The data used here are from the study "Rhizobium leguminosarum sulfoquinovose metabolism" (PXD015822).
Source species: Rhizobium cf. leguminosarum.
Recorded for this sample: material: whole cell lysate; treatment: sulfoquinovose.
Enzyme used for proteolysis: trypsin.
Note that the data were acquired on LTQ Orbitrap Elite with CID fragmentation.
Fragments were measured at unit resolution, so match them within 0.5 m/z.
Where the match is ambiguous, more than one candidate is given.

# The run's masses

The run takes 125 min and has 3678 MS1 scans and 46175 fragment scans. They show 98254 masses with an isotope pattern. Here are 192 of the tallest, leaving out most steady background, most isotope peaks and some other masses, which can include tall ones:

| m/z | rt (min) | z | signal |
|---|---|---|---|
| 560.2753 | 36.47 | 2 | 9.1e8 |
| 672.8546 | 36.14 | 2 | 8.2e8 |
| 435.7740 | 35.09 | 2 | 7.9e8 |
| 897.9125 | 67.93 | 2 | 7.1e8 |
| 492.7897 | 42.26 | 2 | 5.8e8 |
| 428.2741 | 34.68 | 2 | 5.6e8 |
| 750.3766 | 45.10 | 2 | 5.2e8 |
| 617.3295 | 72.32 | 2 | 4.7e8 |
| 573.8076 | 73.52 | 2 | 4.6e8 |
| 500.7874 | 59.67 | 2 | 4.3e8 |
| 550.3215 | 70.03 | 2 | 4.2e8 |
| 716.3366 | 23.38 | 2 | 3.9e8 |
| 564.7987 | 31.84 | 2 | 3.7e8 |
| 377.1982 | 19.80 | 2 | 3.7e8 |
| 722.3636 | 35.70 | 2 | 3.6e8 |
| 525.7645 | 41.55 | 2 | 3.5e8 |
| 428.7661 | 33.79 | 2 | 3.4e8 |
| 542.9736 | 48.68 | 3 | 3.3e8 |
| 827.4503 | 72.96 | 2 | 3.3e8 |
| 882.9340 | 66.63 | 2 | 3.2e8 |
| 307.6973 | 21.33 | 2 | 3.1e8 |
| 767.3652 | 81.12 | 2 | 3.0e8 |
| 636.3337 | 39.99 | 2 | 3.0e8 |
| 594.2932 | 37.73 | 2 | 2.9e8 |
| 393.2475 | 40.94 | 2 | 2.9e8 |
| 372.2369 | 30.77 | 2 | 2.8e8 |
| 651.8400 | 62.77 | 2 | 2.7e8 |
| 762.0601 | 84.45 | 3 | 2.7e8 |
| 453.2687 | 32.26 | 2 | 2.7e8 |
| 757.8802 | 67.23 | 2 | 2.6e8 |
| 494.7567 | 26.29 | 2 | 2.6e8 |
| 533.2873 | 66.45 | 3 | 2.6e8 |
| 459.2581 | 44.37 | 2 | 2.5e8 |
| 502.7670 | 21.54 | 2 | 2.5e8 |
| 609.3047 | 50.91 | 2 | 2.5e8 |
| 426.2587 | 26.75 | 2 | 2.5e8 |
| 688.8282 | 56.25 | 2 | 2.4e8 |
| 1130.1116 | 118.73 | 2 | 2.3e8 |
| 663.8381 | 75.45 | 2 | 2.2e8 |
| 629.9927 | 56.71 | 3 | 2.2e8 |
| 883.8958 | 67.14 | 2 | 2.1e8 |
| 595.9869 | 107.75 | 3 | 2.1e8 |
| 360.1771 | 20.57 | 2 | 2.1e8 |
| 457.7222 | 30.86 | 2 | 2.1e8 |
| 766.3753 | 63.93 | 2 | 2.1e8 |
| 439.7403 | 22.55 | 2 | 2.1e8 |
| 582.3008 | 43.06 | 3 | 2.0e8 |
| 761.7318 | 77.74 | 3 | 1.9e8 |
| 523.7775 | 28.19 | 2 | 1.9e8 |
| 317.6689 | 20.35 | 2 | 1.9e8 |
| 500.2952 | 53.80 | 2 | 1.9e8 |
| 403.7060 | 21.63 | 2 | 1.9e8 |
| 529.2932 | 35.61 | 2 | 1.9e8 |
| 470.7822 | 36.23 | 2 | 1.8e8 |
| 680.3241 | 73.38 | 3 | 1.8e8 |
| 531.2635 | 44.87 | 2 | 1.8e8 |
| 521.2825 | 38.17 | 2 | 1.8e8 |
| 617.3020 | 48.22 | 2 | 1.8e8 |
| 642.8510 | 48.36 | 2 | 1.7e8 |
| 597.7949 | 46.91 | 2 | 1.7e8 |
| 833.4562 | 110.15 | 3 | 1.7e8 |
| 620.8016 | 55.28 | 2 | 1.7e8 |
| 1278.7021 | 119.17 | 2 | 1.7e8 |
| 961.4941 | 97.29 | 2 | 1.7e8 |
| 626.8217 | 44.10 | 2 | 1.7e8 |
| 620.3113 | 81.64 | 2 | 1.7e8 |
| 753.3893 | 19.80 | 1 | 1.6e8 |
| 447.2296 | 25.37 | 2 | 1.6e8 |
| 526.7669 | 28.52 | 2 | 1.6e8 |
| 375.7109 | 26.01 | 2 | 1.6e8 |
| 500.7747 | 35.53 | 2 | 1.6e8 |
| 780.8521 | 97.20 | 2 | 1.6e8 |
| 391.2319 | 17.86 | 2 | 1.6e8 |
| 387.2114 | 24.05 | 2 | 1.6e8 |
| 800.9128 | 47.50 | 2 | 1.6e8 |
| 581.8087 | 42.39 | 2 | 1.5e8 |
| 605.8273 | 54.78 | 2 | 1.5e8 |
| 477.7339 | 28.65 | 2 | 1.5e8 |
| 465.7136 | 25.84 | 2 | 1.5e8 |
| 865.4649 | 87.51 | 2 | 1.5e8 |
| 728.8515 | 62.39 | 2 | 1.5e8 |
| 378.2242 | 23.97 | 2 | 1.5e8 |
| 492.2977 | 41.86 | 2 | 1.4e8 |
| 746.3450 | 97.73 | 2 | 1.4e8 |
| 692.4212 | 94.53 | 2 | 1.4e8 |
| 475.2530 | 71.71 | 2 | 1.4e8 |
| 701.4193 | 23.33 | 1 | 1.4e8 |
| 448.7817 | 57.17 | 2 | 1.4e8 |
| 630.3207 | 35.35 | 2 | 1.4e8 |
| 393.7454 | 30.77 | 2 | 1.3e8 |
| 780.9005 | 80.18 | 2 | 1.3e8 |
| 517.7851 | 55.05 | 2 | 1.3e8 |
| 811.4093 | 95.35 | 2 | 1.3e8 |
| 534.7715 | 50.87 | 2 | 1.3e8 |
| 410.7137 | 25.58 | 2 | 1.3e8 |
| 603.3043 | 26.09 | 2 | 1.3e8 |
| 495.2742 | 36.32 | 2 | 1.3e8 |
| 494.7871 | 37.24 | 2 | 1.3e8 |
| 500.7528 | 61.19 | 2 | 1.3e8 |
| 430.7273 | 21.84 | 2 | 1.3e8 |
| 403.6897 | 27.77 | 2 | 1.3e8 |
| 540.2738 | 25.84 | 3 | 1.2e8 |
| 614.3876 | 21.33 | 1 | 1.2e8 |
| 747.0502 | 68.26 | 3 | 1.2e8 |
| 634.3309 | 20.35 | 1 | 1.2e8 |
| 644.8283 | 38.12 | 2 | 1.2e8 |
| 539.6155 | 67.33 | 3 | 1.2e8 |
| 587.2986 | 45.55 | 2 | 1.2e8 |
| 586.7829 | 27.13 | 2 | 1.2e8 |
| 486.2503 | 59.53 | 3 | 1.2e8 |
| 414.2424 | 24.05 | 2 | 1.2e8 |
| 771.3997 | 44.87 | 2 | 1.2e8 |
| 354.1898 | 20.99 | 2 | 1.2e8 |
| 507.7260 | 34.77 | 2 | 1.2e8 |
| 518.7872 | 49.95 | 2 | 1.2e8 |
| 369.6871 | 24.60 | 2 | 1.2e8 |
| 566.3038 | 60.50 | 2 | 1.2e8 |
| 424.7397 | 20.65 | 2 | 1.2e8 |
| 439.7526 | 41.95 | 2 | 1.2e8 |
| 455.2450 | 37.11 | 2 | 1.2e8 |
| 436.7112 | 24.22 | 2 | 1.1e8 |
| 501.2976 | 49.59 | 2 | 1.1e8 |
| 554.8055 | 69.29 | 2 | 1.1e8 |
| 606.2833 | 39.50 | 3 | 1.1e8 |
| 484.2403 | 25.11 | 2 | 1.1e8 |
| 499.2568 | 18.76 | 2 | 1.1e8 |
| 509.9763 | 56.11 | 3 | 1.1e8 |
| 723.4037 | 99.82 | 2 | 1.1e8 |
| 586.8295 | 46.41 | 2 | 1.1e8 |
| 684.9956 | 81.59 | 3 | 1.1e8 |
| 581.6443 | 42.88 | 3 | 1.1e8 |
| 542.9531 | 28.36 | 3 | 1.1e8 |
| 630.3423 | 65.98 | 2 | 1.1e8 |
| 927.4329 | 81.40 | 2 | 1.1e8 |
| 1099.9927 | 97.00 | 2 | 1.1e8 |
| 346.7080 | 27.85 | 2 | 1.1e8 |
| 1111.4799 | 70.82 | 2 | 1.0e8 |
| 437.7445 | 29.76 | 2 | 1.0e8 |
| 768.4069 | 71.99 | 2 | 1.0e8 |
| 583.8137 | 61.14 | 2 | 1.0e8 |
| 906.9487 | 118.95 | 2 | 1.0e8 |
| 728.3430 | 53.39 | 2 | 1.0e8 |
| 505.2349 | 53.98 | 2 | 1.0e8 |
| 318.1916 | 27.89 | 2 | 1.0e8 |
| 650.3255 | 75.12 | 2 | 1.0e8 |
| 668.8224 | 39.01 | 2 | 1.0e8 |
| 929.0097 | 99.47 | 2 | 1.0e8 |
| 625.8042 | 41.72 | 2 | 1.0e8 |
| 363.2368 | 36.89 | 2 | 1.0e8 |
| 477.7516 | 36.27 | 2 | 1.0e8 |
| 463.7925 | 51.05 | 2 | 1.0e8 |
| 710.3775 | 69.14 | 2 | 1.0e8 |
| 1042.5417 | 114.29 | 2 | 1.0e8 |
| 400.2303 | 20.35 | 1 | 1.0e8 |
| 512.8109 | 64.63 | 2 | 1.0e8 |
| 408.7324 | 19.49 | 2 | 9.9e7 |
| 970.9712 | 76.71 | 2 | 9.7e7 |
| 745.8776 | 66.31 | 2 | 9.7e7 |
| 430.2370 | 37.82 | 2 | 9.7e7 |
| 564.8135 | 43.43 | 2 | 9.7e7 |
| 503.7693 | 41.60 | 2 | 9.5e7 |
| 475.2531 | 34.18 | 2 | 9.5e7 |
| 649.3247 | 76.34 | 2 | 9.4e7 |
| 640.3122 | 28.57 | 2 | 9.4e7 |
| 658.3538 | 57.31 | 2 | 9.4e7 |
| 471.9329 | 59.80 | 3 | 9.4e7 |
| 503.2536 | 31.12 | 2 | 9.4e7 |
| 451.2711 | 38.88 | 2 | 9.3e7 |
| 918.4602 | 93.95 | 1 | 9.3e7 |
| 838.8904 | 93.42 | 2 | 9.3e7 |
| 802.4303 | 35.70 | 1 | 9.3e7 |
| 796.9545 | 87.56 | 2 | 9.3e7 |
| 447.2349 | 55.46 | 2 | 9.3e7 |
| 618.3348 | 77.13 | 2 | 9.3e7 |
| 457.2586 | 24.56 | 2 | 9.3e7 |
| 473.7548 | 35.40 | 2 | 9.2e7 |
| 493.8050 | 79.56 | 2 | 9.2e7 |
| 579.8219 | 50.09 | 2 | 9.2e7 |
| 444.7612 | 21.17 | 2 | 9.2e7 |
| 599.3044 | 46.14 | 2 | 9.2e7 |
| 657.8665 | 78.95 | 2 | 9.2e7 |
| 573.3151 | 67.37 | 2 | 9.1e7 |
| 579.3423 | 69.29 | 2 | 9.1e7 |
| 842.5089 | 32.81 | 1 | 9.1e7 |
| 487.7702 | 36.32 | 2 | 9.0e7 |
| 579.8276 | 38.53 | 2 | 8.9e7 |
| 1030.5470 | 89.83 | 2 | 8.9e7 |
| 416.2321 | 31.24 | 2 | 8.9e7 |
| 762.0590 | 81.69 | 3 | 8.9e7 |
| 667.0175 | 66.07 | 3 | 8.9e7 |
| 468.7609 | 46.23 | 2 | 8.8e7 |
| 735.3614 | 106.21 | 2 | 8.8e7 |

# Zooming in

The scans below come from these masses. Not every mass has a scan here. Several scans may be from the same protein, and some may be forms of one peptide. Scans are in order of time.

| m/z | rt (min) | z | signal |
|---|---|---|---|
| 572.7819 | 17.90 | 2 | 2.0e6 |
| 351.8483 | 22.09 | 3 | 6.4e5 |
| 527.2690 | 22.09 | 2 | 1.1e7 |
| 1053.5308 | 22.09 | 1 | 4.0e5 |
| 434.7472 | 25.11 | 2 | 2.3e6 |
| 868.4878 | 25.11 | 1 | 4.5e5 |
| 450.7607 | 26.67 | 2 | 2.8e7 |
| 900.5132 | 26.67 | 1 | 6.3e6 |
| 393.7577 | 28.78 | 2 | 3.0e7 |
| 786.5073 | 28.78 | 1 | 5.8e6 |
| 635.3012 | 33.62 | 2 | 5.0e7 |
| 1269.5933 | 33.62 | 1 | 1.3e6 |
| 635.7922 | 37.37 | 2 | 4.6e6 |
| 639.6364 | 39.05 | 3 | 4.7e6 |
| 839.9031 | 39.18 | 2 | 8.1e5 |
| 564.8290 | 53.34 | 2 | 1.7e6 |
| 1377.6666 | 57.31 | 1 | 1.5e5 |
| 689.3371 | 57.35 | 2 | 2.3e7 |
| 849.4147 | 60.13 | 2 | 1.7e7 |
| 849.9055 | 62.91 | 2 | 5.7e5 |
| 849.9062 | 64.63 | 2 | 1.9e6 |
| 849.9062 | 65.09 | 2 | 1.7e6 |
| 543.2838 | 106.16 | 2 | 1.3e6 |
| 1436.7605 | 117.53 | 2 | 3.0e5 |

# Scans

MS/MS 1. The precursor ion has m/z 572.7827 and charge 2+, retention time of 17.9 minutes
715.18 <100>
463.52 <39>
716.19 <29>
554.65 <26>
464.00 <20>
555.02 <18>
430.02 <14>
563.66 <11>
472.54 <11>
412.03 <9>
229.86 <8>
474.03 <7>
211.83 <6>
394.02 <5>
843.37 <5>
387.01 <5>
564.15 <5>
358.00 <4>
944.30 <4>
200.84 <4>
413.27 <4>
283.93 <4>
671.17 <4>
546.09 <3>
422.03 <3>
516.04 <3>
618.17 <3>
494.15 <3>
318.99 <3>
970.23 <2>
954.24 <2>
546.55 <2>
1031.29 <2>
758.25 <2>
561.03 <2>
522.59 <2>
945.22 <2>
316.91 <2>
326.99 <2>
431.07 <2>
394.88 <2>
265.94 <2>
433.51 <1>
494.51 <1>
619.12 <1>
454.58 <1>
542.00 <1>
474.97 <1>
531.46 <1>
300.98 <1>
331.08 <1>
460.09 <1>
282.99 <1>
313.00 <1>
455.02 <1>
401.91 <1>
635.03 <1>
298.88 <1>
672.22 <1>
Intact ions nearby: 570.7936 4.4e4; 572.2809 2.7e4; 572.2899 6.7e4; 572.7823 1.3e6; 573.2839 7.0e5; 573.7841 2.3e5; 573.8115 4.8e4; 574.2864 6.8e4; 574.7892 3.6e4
Peaks accounted for: 387.01 [y3] | 474.03 [y4] | 618.17 [y6] | 715.18 [y7] | 358.00 [y7 2+] | 843.37 [y8] | 422.03 [y8 2+] | 944.30 [y9] | 472.54 [y9 2+] | 516.04 [y10 2+] | 200.84 [b2] | 430.02 [b4] | 671.17 [b7] | 758.25 [b8] | 970.23 [b10] | 463.52 [y9-H2O 2+] | 283.93 [b3-H2O] | 412.03 [b4-H2O] | 563.66 [parent-H2O 2+] | 431.07 [b4 13C] | 474.97 [y4 13C] | 619.12 [y6 13C] | 672.22 [b7 13C] | 716.19 [y7 13C] | 945.22 [y9 13C]
Match: ISTQPGSSPDR (0.99)
Protein: a variant or close relative of Outer membrane protein assembly factor BamA (bamA, A0A7Y2R3Z4, Rhizobium laguerreae)

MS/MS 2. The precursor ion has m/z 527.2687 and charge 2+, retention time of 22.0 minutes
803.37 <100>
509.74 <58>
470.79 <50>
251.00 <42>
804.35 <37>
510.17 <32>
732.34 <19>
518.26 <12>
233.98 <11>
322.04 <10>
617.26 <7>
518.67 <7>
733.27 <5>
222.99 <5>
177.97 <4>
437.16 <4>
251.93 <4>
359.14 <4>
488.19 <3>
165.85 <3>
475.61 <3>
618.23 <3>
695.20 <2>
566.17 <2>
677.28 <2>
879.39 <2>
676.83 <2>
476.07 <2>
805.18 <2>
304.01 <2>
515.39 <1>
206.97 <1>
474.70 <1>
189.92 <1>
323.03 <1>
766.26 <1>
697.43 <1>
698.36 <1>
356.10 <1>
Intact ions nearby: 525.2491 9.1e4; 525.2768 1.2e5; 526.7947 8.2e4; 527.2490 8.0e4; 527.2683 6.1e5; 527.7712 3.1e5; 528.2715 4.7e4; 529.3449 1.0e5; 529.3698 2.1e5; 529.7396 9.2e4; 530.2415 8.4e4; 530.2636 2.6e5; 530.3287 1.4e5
Peaks accounted for: 359.14 [y3] | 488.19 [y4] | 617.26 [y5] | 732.34 [y6] | 803.37 [y7] | 470.79 [y8 2+] | 251.00 [b2] | 322.04 [b3] | 437.16 [b4] | 566.17 [b5] | 695.20 [b6] | 766.26 [b7] | 233.98 [b2-NH3] | 677.28 [b6-H2O] | 222.99 [a2] | 518.26 [parent-H2O 2+] | 618.23 [y5 13C] | 733.27 [y6 13C] | 804.35 [y7 13C]
Match: LHADEEALR (0.99)
Protein: Outer membrane protein assembly factor BamA (bamA, A0A7Y2R3Z4, Rhizobium laguerreae)

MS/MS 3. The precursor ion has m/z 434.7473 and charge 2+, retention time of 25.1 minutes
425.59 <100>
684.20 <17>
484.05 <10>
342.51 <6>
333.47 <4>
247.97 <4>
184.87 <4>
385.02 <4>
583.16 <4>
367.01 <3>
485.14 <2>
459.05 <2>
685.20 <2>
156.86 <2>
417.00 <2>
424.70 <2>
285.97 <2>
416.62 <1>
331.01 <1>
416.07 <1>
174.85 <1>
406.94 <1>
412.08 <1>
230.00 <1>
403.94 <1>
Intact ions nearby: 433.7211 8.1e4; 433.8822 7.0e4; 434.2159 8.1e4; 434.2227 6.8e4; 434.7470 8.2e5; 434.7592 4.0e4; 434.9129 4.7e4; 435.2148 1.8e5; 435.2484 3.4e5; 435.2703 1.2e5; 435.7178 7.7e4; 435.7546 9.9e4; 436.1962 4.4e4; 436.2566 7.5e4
Peaks accounted for: 484.05 [y4] | 583.16 [y5] | 684.20 [y6] | 342.51 [y6 2+] | 184.87 [b2] | 333.47 [y6-H2O 2+] | 425.59 [parent-H2O 2+] | 485.14 [y4 13C]
Match: LATVVQTH (0.95)
Protein: Outer membrane protein assembly factor BamA (bamA, A0A7Y2R3Z4, Rhizobium laguerreae)

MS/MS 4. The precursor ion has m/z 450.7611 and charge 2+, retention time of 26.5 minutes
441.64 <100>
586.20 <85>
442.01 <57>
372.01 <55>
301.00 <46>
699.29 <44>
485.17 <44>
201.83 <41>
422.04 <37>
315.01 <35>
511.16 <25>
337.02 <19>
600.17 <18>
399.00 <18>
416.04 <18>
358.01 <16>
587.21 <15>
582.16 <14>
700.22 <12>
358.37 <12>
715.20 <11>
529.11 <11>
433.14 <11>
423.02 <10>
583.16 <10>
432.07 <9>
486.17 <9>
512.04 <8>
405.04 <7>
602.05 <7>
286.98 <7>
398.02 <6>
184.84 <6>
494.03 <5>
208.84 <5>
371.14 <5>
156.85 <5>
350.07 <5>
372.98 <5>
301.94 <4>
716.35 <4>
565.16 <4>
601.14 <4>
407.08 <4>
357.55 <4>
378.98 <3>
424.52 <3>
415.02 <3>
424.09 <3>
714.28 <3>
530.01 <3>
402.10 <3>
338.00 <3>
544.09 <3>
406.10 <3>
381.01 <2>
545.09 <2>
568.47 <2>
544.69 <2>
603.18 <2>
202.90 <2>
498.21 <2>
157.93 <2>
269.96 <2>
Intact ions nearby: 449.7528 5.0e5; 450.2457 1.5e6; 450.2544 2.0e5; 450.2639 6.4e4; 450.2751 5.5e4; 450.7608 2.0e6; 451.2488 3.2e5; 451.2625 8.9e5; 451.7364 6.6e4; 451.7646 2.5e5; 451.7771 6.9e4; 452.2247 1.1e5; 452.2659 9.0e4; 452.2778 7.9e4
Peaks accounted for: 301.00 [y3] | 372.01 [y4] | 485.17 [y5] | 586.20 [y6] | 699.29 [y7] | 350.07 [y7 2+] | 201.83 [b2] | 315.01 [b3] | 416.04 [b4] | 529.11 [b5] | 600.17 [b6] | 184.84 [b2-NH3] | 398.02 [b4-H2O] | 399.00 [b4-NH3] | 511.16 [b5-H2O] | 582.16 [b6-H2O] | 286.98 [a3] | 441.64 [parent-H2O 2+] | 372.98 [y4 13C] | 486.17 [y5 13C] | 530.01 [b5 13C] | 587.21 [y6 13C] | 601.14 [b6 13C] | 700.22 [y7 13C]
Match: SNLTIAPGK (0.99)
Protein: Outer membrane protein assembly factor BamA (bamA, A0A7Y2R3Z4, Rhizobium laguerreae)

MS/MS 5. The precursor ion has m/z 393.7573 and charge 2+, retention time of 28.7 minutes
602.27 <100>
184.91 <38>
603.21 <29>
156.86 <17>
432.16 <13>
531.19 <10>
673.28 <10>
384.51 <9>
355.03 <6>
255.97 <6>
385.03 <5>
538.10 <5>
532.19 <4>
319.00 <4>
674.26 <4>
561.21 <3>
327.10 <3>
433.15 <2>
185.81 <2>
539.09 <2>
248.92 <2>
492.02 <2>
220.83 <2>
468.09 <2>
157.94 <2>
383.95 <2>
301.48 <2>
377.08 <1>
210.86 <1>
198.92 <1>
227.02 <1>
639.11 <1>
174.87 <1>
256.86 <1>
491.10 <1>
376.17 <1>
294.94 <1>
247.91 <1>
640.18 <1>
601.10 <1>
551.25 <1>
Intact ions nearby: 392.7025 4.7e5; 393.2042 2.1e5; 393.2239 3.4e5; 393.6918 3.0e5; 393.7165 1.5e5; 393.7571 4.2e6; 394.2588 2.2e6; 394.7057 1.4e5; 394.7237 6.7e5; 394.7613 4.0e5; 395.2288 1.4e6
Peaks accounted for: 319.00 [y3] | 432.16 [y4] | 531.19 [y5] | 602.27 [y6] | 673.28 [y7] | 184.91 [b2] | 255.97 [b3] | 355.03 [b4] | 156.86 [a2] | 327.10 [a4] | 384.51 [parent-H2O 2+] | 433.15 [y4 13C] | 532.19 [y5 13C] | 603.21 [y6 13C] | 674.26 [y7 13C]
Match: LAAVIATK (0.99)
Protein: Outer membrane protein assembly factor BamA (bamA, A0A7Y2R3Z4, Rhizobium laguerreae)

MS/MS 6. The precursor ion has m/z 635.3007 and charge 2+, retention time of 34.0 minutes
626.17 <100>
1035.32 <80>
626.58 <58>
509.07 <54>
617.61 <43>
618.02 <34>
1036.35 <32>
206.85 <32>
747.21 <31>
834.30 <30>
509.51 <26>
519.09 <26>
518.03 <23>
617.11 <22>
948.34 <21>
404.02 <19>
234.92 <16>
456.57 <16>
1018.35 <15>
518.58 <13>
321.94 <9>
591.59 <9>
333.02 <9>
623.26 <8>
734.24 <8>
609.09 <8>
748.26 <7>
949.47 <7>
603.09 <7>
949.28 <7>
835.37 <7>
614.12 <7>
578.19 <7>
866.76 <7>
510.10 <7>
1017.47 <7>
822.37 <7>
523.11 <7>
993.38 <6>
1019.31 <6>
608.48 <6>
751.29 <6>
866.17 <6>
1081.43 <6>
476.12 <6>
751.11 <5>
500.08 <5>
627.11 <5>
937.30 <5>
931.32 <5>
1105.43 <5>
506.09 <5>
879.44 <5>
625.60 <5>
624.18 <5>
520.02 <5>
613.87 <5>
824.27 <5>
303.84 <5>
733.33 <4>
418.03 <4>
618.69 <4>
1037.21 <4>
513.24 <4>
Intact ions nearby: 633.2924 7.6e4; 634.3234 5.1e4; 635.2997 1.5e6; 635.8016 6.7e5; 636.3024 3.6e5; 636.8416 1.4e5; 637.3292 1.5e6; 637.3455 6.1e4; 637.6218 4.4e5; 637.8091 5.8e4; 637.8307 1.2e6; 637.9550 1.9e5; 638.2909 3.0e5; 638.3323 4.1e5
Peaks accounted for: 333.02 [y3] | 404.02 [y4] | 519.09 [y5] | 747.21 [y7] | 834.30 [y8] | 948.34 [y9] | 1035.32 [y10] | 518.03 [y10 2+] | 591.59 [y11 2+] | 234.92 [b2] | 321.94 [b3] | 523.11 [b5] | 751.29 [b7] | 866.17 [b8] | 937.30 [b9] | 614.12 [y6-H2O] | 931.32 [y9-NH3] | 1018.35 [y10-NH3] | 509.07 [y10-H2O 2+] | 418.03 [b4-H2O] | 506.09 [b5-NH3] | 734.24 [b7-NH3] | 1105.43 [b11-H2O] | 206.85 [a2] | 626.17 [parent-H2O 2+] | 520.02 [y5 13C] | 748.26 [y7 13C] | 835.37 [y8 13C] | 949.28 [y9 13C] | 1019.31 [y10-NH3 13C] | 1036.35 [y10 13C]
Match: SFSNSDIDASVK (0.99)
Protein: Outer membrane protein assembly factor BamA (bamA, A0A7Y2R3Z4, Rhizobium laguerreae)

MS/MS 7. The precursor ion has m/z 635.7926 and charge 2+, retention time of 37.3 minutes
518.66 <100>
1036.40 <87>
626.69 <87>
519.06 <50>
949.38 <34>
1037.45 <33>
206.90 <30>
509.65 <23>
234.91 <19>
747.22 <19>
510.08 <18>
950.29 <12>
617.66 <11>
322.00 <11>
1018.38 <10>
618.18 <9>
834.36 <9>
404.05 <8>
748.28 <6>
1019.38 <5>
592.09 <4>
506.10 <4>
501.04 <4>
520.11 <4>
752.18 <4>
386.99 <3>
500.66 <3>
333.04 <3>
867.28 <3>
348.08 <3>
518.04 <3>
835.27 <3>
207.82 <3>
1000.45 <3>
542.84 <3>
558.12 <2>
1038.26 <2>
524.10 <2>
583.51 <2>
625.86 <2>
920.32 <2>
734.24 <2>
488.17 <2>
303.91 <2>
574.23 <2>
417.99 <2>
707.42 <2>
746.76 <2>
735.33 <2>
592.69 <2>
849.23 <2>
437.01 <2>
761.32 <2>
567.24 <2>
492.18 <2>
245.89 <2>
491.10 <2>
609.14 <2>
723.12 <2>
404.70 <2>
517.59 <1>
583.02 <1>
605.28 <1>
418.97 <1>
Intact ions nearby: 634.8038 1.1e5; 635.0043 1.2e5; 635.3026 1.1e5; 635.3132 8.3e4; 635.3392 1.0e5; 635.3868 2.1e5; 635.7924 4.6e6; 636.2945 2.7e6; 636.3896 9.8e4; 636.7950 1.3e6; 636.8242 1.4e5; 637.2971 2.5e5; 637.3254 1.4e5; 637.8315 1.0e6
Relative to scan 6, the neutral mass is about 0.98 Da heavier. Recurring here: that scan's b2, b3, y3, y4, y5, y7, y8 and y11 2+.
Peaks accounted for: 333.04 [y3] | 404.05 [y4] | 519.06 [y5] | 747.22 [y7] | 834.36 [y8] | 949.38 [y9] | 1036.40 [y10] | 518.66 [y10 2+] | 592.09 [y11 2+] | 234.91 [b2] | 322.00 [b3] | 524.10 [b5] | 752.18 [b7] | 867.28 [b8] | 386.99 [y4-NH3] | 501.04 [y5-H2O] | 1018.38 [y10-H2O] | 509.65 [y10-H2O 2+] | 506.10 [b5-H2O] | 734.24 [b7-H2O] | 920.32 [b9-H2O] | 206.90 [a2] | 626.69 [parent-H2O 2+] | 520.11 [y5 13C] | 748.28 [y7 13C] | 835.27 [y8 13C] | 950.29 [y9 13C] | 1037.45 [y10 13C]
Match: SFSN(+0.98)SDIDASVK (0.99)
Protein: Outer membrane protein assembly factor BamA (bamA, A0A7Y2R3Z4, Rhizobium laguerreae)

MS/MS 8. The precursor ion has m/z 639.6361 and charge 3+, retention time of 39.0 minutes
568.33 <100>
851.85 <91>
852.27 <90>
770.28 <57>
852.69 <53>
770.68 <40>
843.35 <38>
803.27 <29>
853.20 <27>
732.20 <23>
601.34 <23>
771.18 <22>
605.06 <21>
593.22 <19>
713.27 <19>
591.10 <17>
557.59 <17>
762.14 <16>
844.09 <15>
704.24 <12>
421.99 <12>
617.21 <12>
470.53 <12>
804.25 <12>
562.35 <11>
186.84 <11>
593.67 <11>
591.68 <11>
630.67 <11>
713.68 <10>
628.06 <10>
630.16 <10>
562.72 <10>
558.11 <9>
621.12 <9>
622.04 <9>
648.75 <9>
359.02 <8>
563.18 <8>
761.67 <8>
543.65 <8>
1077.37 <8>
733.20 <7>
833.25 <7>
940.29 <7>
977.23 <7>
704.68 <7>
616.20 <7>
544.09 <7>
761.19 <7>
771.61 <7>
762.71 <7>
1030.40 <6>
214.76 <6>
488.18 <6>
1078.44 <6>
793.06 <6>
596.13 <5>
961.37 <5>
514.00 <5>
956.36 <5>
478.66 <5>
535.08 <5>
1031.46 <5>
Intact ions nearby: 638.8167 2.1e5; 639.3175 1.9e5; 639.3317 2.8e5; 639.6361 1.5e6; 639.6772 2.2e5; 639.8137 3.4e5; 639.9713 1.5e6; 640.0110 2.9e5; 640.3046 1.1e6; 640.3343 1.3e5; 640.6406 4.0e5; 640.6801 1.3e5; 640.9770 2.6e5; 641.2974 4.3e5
Compared with scan 2, the neutral mass is about 863.36 Da heavier. Recurring here: scan 2's y3, y4, y5, y6 and y7.
Peaks accounted for: 359.02 [y3] | 488.18 [y4] | 617.21 [y5] | 732.20 [y6] | 803.27 [y7] | 940.29 [y8] | 591.10 [y10 2+] | 648.75 [y11 2+] | 713.27 [y12 2+] | 770.28 [y13 2+] | 514.00 [y13 3+] | 851.85 [y14 2+] | 568.33 [y14 3+] | 601.34 [y15 3+] | 621.12 [b5] | 977.23 [b8] | 557.59 [b9 2+] | 593.67 [b10 2+] | 733.20 [y6 13C] | 804.25 [y7 13C]
Match: DVYNEDKLHADEEALR (0.99)
Protein: Outer membrane protein assembly factor BamA (bamA, A0A7Y2R3Z4, Rhizobium laguerreae)

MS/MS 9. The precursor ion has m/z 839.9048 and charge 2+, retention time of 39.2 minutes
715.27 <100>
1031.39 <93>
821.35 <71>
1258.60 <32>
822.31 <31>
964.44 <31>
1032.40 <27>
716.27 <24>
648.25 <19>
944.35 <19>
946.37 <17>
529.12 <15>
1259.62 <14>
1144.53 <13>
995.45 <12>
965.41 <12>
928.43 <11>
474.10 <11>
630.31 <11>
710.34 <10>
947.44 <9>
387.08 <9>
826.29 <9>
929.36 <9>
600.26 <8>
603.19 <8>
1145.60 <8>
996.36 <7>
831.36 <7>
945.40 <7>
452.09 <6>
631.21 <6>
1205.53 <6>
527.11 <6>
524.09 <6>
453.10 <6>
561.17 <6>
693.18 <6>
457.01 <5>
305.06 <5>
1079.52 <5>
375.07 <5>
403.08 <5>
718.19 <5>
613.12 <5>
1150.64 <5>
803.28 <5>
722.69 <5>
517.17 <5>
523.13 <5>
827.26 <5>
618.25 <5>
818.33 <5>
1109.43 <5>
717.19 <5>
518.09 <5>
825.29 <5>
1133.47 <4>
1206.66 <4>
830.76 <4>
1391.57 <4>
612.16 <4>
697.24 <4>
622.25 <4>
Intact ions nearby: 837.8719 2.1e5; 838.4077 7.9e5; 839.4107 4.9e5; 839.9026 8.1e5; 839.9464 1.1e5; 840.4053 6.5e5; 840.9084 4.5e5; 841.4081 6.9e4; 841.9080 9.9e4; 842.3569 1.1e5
Relative to scan 1, the neutral mass is about 534.24 Da heavier. The peaks in common include that scan's y3, y4, y6, y7 and y9. Moved by the same mass: scan 1's b4 to 964.44 (b9 here), b7 to 1205.53 (b12 here).
Peaks accounted for: 387.08 [y3] | 474.10 [y4] | 561.17 [y5] | 618.25 [y6] | 715.27 [y7] | 944.35 [y9] | 1031.39 [y10] | 1144.53 [y11] | 1258.60 [y12] | 648.25 [b6] | 964.44 [b9] | 1205.53 [b12] | 600.26 [y6-H2O] | 697.24 [y7-H2O] | 825.29 [y8-H2O] | 826.29 [y8-NH3] | 305.06 [b3-NH3] | 403.08 [b4-H2O] | 517.17 [b5-H2O] | 630.31 [b6-H2O] | 718.19 [b7-NH3] | 818.33 [b8-H2O] | 946.37 [b9-H2O] | 716.27 [y7 13C] | 827.26 [y8-NH3 13C] | 945.40 [y9 13C] | 947.44 [b9-H2O 13C] | 965.41 [b9 13C] | 1032.40 [y10 13C] | 1145.60 [y11 13C] | 1206.66 [b12 13C] | 1259.62 [y12 13C]
Match: FSSVNISTQPGSSPDR (0.99)
Protein: a variant or close relative of Outer membrane protein assembly factor BamA (bamA, A0A7Y2R3Z4, Rhizobium laguerreae)

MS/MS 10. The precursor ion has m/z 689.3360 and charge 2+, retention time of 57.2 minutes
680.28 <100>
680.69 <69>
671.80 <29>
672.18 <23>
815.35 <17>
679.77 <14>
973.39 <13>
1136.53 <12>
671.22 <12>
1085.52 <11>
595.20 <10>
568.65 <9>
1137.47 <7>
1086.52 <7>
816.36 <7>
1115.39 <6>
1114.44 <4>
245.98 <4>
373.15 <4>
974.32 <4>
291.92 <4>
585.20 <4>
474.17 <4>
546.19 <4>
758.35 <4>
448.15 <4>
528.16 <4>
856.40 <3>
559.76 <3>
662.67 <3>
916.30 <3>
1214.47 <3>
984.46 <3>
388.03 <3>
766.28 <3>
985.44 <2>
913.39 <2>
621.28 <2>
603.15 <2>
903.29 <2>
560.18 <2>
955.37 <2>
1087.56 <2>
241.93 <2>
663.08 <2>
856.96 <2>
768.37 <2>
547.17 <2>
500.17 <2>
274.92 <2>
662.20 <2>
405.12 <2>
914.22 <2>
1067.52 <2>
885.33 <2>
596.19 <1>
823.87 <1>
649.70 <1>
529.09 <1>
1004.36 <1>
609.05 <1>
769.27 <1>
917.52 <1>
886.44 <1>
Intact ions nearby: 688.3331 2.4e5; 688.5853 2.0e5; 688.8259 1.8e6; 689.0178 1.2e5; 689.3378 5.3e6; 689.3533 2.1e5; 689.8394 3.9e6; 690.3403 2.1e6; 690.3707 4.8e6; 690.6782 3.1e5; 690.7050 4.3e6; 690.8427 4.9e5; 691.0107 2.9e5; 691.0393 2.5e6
Peaks accounted for: 245.98 [y2] | 448.15 [y4] | 595.20 [y5] | 758.35 [y6] | 815.35 [y7] | 916.30 [y8] | 973.39 [y9] | 1136.53 [y10] | 568.65 [y10 2+] | 405.12 [b3] | 955.37 [y9-H2O] | 388.03 [b3-NH3] | 546.19 [b5-NH3] | 603.15 [b6-NH3] | 766.28 [b7-NH3] | 913.39 [b8-NH3] | 1114.44 [b10-H2O] | 1115.39 [b10-NH3] | 1214.47 [b11-NH3] | 680.28 [parent-H2O 2+] | 547.17 [b5-NH3 13C] | 596.19 [y5 13C] | 816.36 [y7 13C] | 914.22 [b8-NH3 13C] | 974.32 [y9 13C] | 1137.47 [y10 13C]
Match: QLYGTGYFSDVK (0.99)
Protein: Outer membrane protein assembly factor BamA (bamA, A0A7Y2R3Z4, Rhizobium laguerreae)

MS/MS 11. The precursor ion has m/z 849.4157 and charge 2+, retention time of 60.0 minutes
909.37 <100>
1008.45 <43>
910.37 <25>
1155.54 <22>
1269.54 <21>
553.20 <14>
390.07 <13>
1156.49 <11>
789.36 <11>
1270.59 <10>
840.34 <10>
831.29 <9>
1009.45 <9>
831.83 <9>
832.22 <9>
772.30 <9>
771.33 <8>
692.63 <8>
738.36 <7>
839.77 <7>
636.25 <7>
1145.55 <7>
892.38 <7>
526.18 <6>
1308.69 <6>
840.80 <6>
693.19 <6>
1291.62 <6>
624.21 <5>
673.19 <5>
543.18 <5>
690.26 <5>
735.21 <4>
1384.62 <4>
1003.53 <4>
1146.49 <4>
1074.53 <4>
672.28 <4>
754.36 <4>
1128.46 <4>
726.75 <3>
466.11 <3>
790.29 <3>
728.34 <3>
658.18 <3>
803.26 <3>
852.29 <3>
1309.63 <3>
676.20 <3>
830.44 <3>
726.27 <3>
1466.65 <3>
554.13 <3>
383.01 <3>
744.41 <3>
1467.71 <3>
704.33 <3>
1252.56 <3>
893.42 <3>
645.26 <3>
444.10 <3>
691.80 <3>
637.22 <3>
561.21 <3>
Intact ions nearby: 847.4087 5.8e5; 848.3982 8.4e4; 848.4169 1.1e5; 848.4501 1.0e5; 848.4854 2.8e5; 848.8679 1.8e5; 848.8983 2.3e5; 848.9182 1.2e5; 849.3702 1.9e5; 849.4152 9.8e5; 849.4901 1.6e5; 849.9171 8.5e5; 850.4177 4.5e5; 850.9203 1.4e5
Peaks accounted for: 390.07 [y4] | 553.20 [y5] | 624.21 [y6] | 738.36 [y7] | 852.29 [y8] | 909.37 [y9] | 1008.45 [y10] | 1155.54 [y11] | 1269.54 [y12] | 691.80 [y13 2+] | 543.18 [b5] | 690.26 [b6] | 789.36 [b7] | 1074.53 [b10] | 1145.55 [b11] | 1308.69 [b12] | 1466.65 [b14] | 892.38 [y9-NH3] | 1252.56 [y12-NH3] | 526.18 [b5-NH3] | 672.28 [b6-H2O] | 673.19 [b6-NH3] | 771.33 [b7-H2O] | 772.30 [b7-NH3] | 1128.46 [b11-NH3] | 1291.62 [b12-NH3] | 840.34 [parent-H2O 2+] | 554.13 [y5 13C] | 790.29 [b7 13C] | 893.42 [y9-NH3 13C] | 910.37 [y9 13C] | 1009.45 [y10 13C] | 1146.49 [b11 13C] | 1156.49 [y11 13C] | 1270.59 [y12 13C] | 1309.63 [b12 13C] | 1467.71 [b14 13C]
Match: IDSINFVGNNAYSAGR (0.99)
Protein: Outer membrane protein assembly factor BamA (bamA, A0A7Y2R3Z4, Rhizobium laguerreae)

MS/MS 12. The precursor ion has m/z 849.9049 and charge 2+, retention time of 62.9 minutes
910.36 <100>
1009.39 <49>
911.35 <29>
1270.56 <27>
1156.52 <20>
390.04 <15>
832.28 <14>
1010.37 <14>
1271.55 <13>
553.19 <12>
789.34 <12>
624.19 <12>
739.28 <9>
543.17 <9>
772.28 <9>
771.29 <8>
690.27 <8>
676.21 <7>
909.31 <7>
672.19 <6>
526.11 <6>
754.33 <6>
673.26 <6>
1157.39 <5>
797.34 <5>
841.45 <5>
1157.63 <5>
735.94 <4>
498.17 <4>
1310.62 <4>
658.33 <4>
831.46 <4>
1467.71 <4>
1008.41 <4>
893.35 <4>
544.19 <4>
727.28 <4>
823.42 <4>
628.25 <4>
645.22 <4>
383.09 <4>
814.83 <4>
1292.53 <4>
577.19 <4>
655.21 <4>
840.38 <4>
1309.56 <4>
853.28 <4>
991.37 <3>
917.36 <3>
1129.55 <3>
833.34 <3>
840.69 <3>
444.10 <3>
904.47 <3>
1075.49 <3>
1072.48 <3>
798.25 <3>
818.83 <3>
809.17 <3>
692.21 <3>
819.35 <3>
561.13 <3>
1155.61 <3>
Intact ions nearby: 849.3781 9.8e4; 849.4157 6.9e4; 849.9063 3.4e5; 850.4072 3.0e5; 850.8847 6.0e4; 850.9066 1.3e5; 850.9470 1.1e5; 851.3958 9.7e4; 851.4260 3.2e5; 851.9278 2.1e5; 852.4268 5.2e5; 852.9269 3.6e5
Relative to scan 11, the neutral mass is about 0.98 Da heavier. Recurring here: that scan's b5, b6, b7, y4, y5 and y6.
Peaks accounted for: 390.04 [y4] | 553.19 [y5] | 624.19 [y6] | 739.28 [y7] | 853.28 [y8] | 910.36 [y9] | 1009.39 [y10] | 1156.52 [y11] | 1270.56 [y12] | 735.94 [y14 2+] | 543.17 [b5] | 690.27 [b6] | 789.34 [b7] | 1075.49 [b10] | 1309.56 [b12] | 1467.71 [b14] | 893.35 [y9-NH3] | 991.37 [y10-H2O] | 526.11 [b5-NH3] | 672.19 [b6-H2O] | 771.29 [b7-H2O] | 772.28 [b7-NH3] | 1292.53 [b12-NH3] | 544.19 [b5 13C] | 911.35 [y9 13C] | 1010.37 [y10 13C] | 1157.39 [y11 13C] | 1271.55 [y12 13C]
Match: IDSINFVGNN(+0.98)AYSAGR (0.90); or IDSINFVGN(+0.98)NAYSAGR (0.05)
The fragments leave the site open.
Protein: Outer membrane protein assembly factor BamA (bamA, A0A7Y2R3Z4, Rhizobium laguerreae)

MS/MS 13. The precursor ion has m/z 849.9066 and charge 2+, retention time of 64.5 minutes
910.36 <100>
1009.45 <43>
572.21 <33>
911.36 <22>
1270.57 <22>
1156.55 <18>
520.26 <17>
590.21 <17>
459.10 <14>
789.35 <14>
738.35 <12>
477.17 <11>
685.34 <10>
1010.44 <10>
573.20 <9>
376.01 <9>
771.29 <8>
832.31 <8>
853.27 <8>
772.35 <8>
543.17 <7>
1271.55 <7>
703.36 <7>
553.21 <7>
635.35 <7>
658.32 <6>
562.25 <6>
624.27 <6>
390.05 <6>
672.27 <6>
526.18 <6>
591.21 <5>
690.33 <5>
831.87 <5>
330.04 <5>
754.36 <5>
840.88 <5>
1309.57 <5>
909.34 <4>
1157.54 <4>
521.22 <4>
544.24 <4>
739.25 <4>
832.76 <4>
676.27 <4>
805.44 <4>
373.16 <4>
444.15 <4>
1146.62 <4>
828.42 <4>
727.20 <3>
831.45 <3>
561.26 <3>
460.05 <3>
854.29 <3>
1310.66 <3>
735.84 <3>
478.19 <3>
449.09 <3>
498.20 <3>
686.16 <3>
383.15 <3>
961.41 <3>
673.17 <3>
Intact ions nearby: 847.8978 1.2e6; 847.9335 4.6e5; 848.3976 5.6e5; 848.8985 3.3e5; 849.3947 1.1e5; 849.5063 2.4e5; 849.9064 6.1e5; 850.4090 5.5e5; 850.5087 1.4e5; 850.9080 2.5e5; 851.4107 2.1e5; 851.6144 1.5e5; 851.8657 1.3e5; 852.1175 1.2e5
The same precursor as scan 12, but 2 min later. A modification may sit on another residue here, which would move the fragments between the two sites. Recurring here: scan 12's y5, y6, y8, y9, y10, y11, y12 and y14 2+.
Peaks accounted for: 390.05 [y4] | 553.21 [y5] | 624.27 [y6] | 738.35 [y7] | 853.27 [y8] | 910.36 [y9] | 1009.45 [y10] | 1156.55 [y11] | 1270.57 [y12] | 735.84 [y14 2+] | 543.17 [b5] | 690.33 [b6] | 789.35 [b7] | 961.41 [b9] | 1146.62 [b11] | 1309.57 [b12] | 373.16 [y4-NH3] | 526.18 [b5-NH3] | 672.27 [b6-H2O] | 771.29 [b7-H2O] | 828.42 [b8-H2O] | 840.88 [parent-H2O 2+] | 673.17 [b6-H2O 13C] | 739.25 [y7 13C] | 854.29 [y8 13C] | 911.36 [y9 13C] | 1010.44 [y10 13C] | 1157.54 [y11 13C] | 1271.55 [y12 13C] | 1310.66 [b12 13C]
Match: IDSINFVGN(+0.98)NAYSAGR (0.85); or IDSINFVGNN(+0.98)AYSAGR (0.10)
The fragments leave the site open.
Protein: Outer membrane protein assembly factor BamA (bamA, A0A7Y2R3Z4, Rhizobium laguerreae)

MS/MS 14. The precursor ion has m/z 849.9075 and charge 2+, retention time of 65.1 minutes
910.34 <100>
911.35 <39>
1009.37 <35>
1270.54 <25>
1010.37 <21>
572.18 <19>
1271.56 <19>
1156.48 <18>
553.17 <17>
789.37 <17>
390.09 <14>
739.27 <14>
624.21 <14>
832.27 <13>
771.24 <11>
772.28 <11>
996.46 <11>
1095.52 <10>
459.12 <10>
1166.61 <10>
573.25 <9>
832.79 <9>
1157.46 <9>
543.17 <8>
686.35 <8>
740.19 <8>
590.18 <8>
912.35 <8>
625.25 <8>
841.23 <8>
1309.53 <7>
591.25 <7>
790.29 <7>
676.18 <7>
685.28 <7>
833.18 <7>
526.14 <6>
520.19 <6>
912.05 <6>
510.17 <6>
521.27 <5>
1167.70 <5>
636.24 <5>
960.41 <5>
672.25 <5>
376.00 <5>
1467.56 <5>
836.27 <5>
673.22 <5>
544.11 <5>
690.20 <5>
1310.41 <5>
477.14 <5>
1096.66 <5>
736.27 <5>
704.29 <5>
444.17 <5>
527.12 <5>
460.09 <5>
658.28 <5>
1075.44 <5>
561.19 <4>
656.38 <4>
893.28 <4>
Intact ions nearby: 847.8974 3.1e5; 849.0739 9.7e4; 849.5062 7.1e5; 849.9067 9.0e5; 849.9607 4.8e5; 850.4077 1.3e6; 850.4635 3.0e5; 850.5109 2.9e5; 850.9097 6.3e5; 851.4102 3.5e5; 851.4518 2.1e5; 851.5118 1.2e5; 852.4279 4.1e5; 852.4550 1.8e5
The same precursor as scan 13. A modification may sit on another residue here, which would move the fragments between the two sites. Recurring here: that scan's b12, y4, y5, y6, y9, y10, y11 and y12.
Peaks accounted for: 390.09 [y4] | 553.17 [y5] | 624.21 [y6] | 739.27 [y7] | 910.34 [y9] | 1009.37 [y10] | 1156.48 [y11] | 1270.54 [y12] | 543.17 [b5] | 690.20 [b6] | 789.37 [b7] | 960.41 [b9] | 1075.44 [b10] | 1309.53 [b12] | 1467.56 [b14] | 836.27 [y8-NH3] | 893.28 [y9-NH3] | 526.14 [b5-NH3] | 672.25 [b6-H2O] | 771.24 [b7-H2O] | 740.19 [y7 13C] | 790.29 [b7 13C] | 911.35 [y9 13C] | 1010.37 [y10 13C] | 1157.46 [y11 13C] | 1271.56 [y12 13C] | 1310.41 [b12 13C]
Match: IDSINFVGNN(+0.98)AYSAGR (0.98)
Protein: Outer membrane protein assembly factor BamA (bamA, A0A7Y2R3Z4, Rhizobium laguerreae)

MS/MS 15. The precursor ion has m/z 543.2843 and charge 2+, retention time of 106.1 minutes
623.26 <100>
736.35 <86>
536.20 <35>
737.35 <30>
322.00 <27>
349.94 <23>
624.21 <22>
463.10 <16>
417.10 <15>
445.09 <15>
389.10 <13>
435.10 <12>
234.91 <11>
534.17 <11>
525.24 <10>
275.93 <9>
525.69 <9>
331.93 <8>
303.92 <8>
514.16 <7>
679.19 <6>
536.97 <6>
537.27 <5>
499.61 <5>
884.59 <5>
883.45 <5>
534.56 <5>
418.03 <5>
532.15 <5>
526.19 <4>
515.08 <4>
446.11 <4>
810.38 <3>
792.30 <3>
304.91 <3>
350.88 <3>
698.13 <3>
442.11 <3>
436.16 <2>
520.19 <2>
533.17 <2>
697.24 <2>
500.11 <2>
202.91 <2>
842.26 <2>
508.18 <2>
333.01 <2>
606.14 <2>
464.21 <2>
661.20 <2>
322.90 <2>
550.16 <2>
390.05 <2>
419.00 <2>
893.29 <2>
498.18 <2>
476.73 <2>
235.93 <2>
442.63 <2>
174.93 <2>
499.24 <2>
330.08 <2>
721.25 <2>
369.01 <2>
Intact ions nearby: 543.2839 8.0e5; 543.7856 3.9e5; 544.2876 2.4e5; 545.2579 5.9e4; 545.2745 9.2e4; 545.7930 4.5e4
Peaks accounted for: 275.93 [y2] | 389.10 [y3] | 536.20 [y4] | 623.26 [y5] | 736.35 [y6] | 442.11 [y7 2+] | 202.91 [b2] | 349.94 [b3] | 463.10 [b4] | 550.16 [b5] | 697.24 [b6] | 810.38 [b7] | 606.14 [y5-NH3] | 331.93 [b3-H2O] | 445.09 [b4-H2O] | 532.15 [b5-H2O] | 679.19 [b6-H2O] | 792.30 [b7-H2O] | 322.00 [a3] | 435.10 [a4] | 534.17 [parent-H2O 2+] | 350.88 [b3 13C] | 390.05 [y3 13C] | 464.21 [b4 13C] | 624.21 [y5 13C] | 737.35 [y6 13C]
Match: SN(+0.98)FLSFLTR (0.95)
Protein: Outer membrane protein assembly factor BamA (bamA, A0A7Y2R3Z4, Rhizobium laguerreae)

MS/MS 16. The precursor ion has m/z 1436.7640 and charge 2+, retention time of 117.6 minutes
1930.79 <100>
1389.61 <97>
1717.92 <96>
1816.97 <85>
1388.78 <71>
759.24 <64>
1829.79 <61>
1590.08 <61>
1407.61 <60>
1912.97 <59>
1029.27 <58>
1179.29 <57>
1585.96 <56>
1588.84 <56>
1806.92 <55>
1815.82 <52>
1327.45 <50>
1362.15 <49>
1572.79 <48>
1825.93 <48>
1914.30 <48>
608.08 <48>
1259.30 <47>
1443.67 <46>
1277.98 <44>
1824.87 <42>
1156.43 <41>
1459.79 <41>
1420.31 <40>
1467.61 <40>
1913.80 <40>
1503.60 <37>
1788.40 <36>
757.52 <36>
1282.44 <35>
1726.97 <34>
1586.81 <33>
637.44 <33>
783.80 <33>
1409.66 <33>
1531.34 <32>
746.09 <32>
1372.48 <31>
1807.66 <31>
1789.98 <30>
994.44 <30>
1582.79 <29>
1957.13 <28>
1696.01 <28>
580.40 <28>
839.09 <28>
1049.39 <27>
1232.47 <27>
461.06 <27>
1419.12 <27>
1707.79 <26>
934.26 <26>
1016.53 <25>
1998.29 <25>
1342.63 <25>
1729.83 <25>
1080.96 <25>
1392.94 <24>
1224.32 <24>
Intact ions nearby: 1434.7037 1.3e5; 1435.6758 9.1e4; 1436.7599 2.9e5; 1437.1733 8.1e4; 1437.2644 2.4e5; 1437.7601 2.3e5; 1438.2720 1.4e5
Peaks accounted for: 461.06 [y4] | 608.08 [y5] | 934.26 [y8] | 1388.78 [y12] | 1459.79 [y13] | 1588.84 [y14] | 1815.82 [y16] | 1156.43 [b12] | 1824.87 [b18] | 1707.79 [b17-H2O] | 1806.92 [b18-H2O] | 1825.93 [b18 13C]
Match: ISVSGSTLVVNVQEAQLVNQVVFN(+0.98)GNR (0.65); or ISVSGSTLVVNVQEAQLVNQVVFNGN(+0.98)R (0.15)
The fragments leave the site open.
Protein: Outer membrane protein assembly factor BamA (bamA, A0A7Y2R3Z4, Rhizobium laguerreae), if the peptide is right

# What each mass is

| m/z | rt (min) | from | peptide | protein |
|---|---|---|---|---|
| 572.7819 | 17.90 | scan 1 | ISTQPGSSPDR | a variant or close relative of bamA |
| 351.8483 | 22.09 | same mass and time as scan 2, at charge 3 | LHADEEALR | bamA |
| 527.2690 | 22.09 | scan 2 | LHADEEALR | bamA |
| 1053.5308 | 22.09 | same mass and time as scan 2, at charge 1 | LHADEEALR | bamA |
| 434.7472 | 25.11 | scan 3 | LATVVQTH | bamA |
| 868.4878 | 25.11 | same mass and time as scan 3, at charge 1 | LATVVQTH | bamA |
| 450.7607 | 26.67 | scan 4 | SNLTIAPGK | bamA |
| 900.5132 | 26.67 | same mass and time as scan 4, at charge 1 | SNLTIAPGK | bamA |
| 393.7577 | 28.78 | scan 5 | LAAVIATK | bamA |
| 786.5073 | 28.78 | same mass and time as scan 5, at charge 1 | LAAVIATK | bamA |
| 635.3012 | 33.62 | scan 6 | SFSNSDIDASVK | bamA |
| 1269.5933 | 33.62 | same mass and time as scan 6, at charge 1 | SFSNSDIDASVK | bamA |
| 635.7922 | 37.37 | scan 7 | SFSN(+0.98)SDIDASVK | bamA |
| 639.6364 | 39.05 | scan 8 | DVYNEDKLHADEEALR | bamA |
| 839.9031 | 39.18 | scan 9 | FSSVNISTQPGSSPDR | a variant or close relative of bamA |
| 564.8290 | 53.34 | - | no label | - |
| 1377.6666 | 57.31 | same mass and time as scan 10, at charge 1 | QLYGTGYFSDVK | bamA |
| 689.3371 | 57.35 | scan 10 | QLYGTGYFSDVK | bamA |
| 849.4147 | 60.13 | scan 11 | IDSINFVGNNAYSAGR | bamA |
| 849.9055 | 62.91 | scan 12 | IDSINFVGNN(+0.98)AYSAGR (site uncertain) | bamA |
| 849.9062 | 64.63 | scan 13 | IDSINFVGN(+0.98)NAYSAGR (site uncertain) | bamA |
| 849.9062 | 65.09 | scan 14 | IDSINFVGNN(+0.98)AYSAGR | bamA |
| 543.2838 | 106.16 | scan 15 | SN(+0.98)FLSFLTR | bamA |
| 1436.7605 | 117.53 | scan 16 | ISVSGSTLVVNVQEAQLVNQVVFN(+0.98)GNR (uncertain) | bamA, if the peptide is right |

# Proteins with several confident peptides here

- Scans 1, 2, 3, 4, 5, 6, 7, 8, 9, 10, 11, 12, 13, 14 and 15: 11 peptides of Outer membrane protein assembly factor BamA (bamA, A0A7Y2R3Z4, Rhizobium laguerreae) or of its close relatives. Scan 16 may belong here too.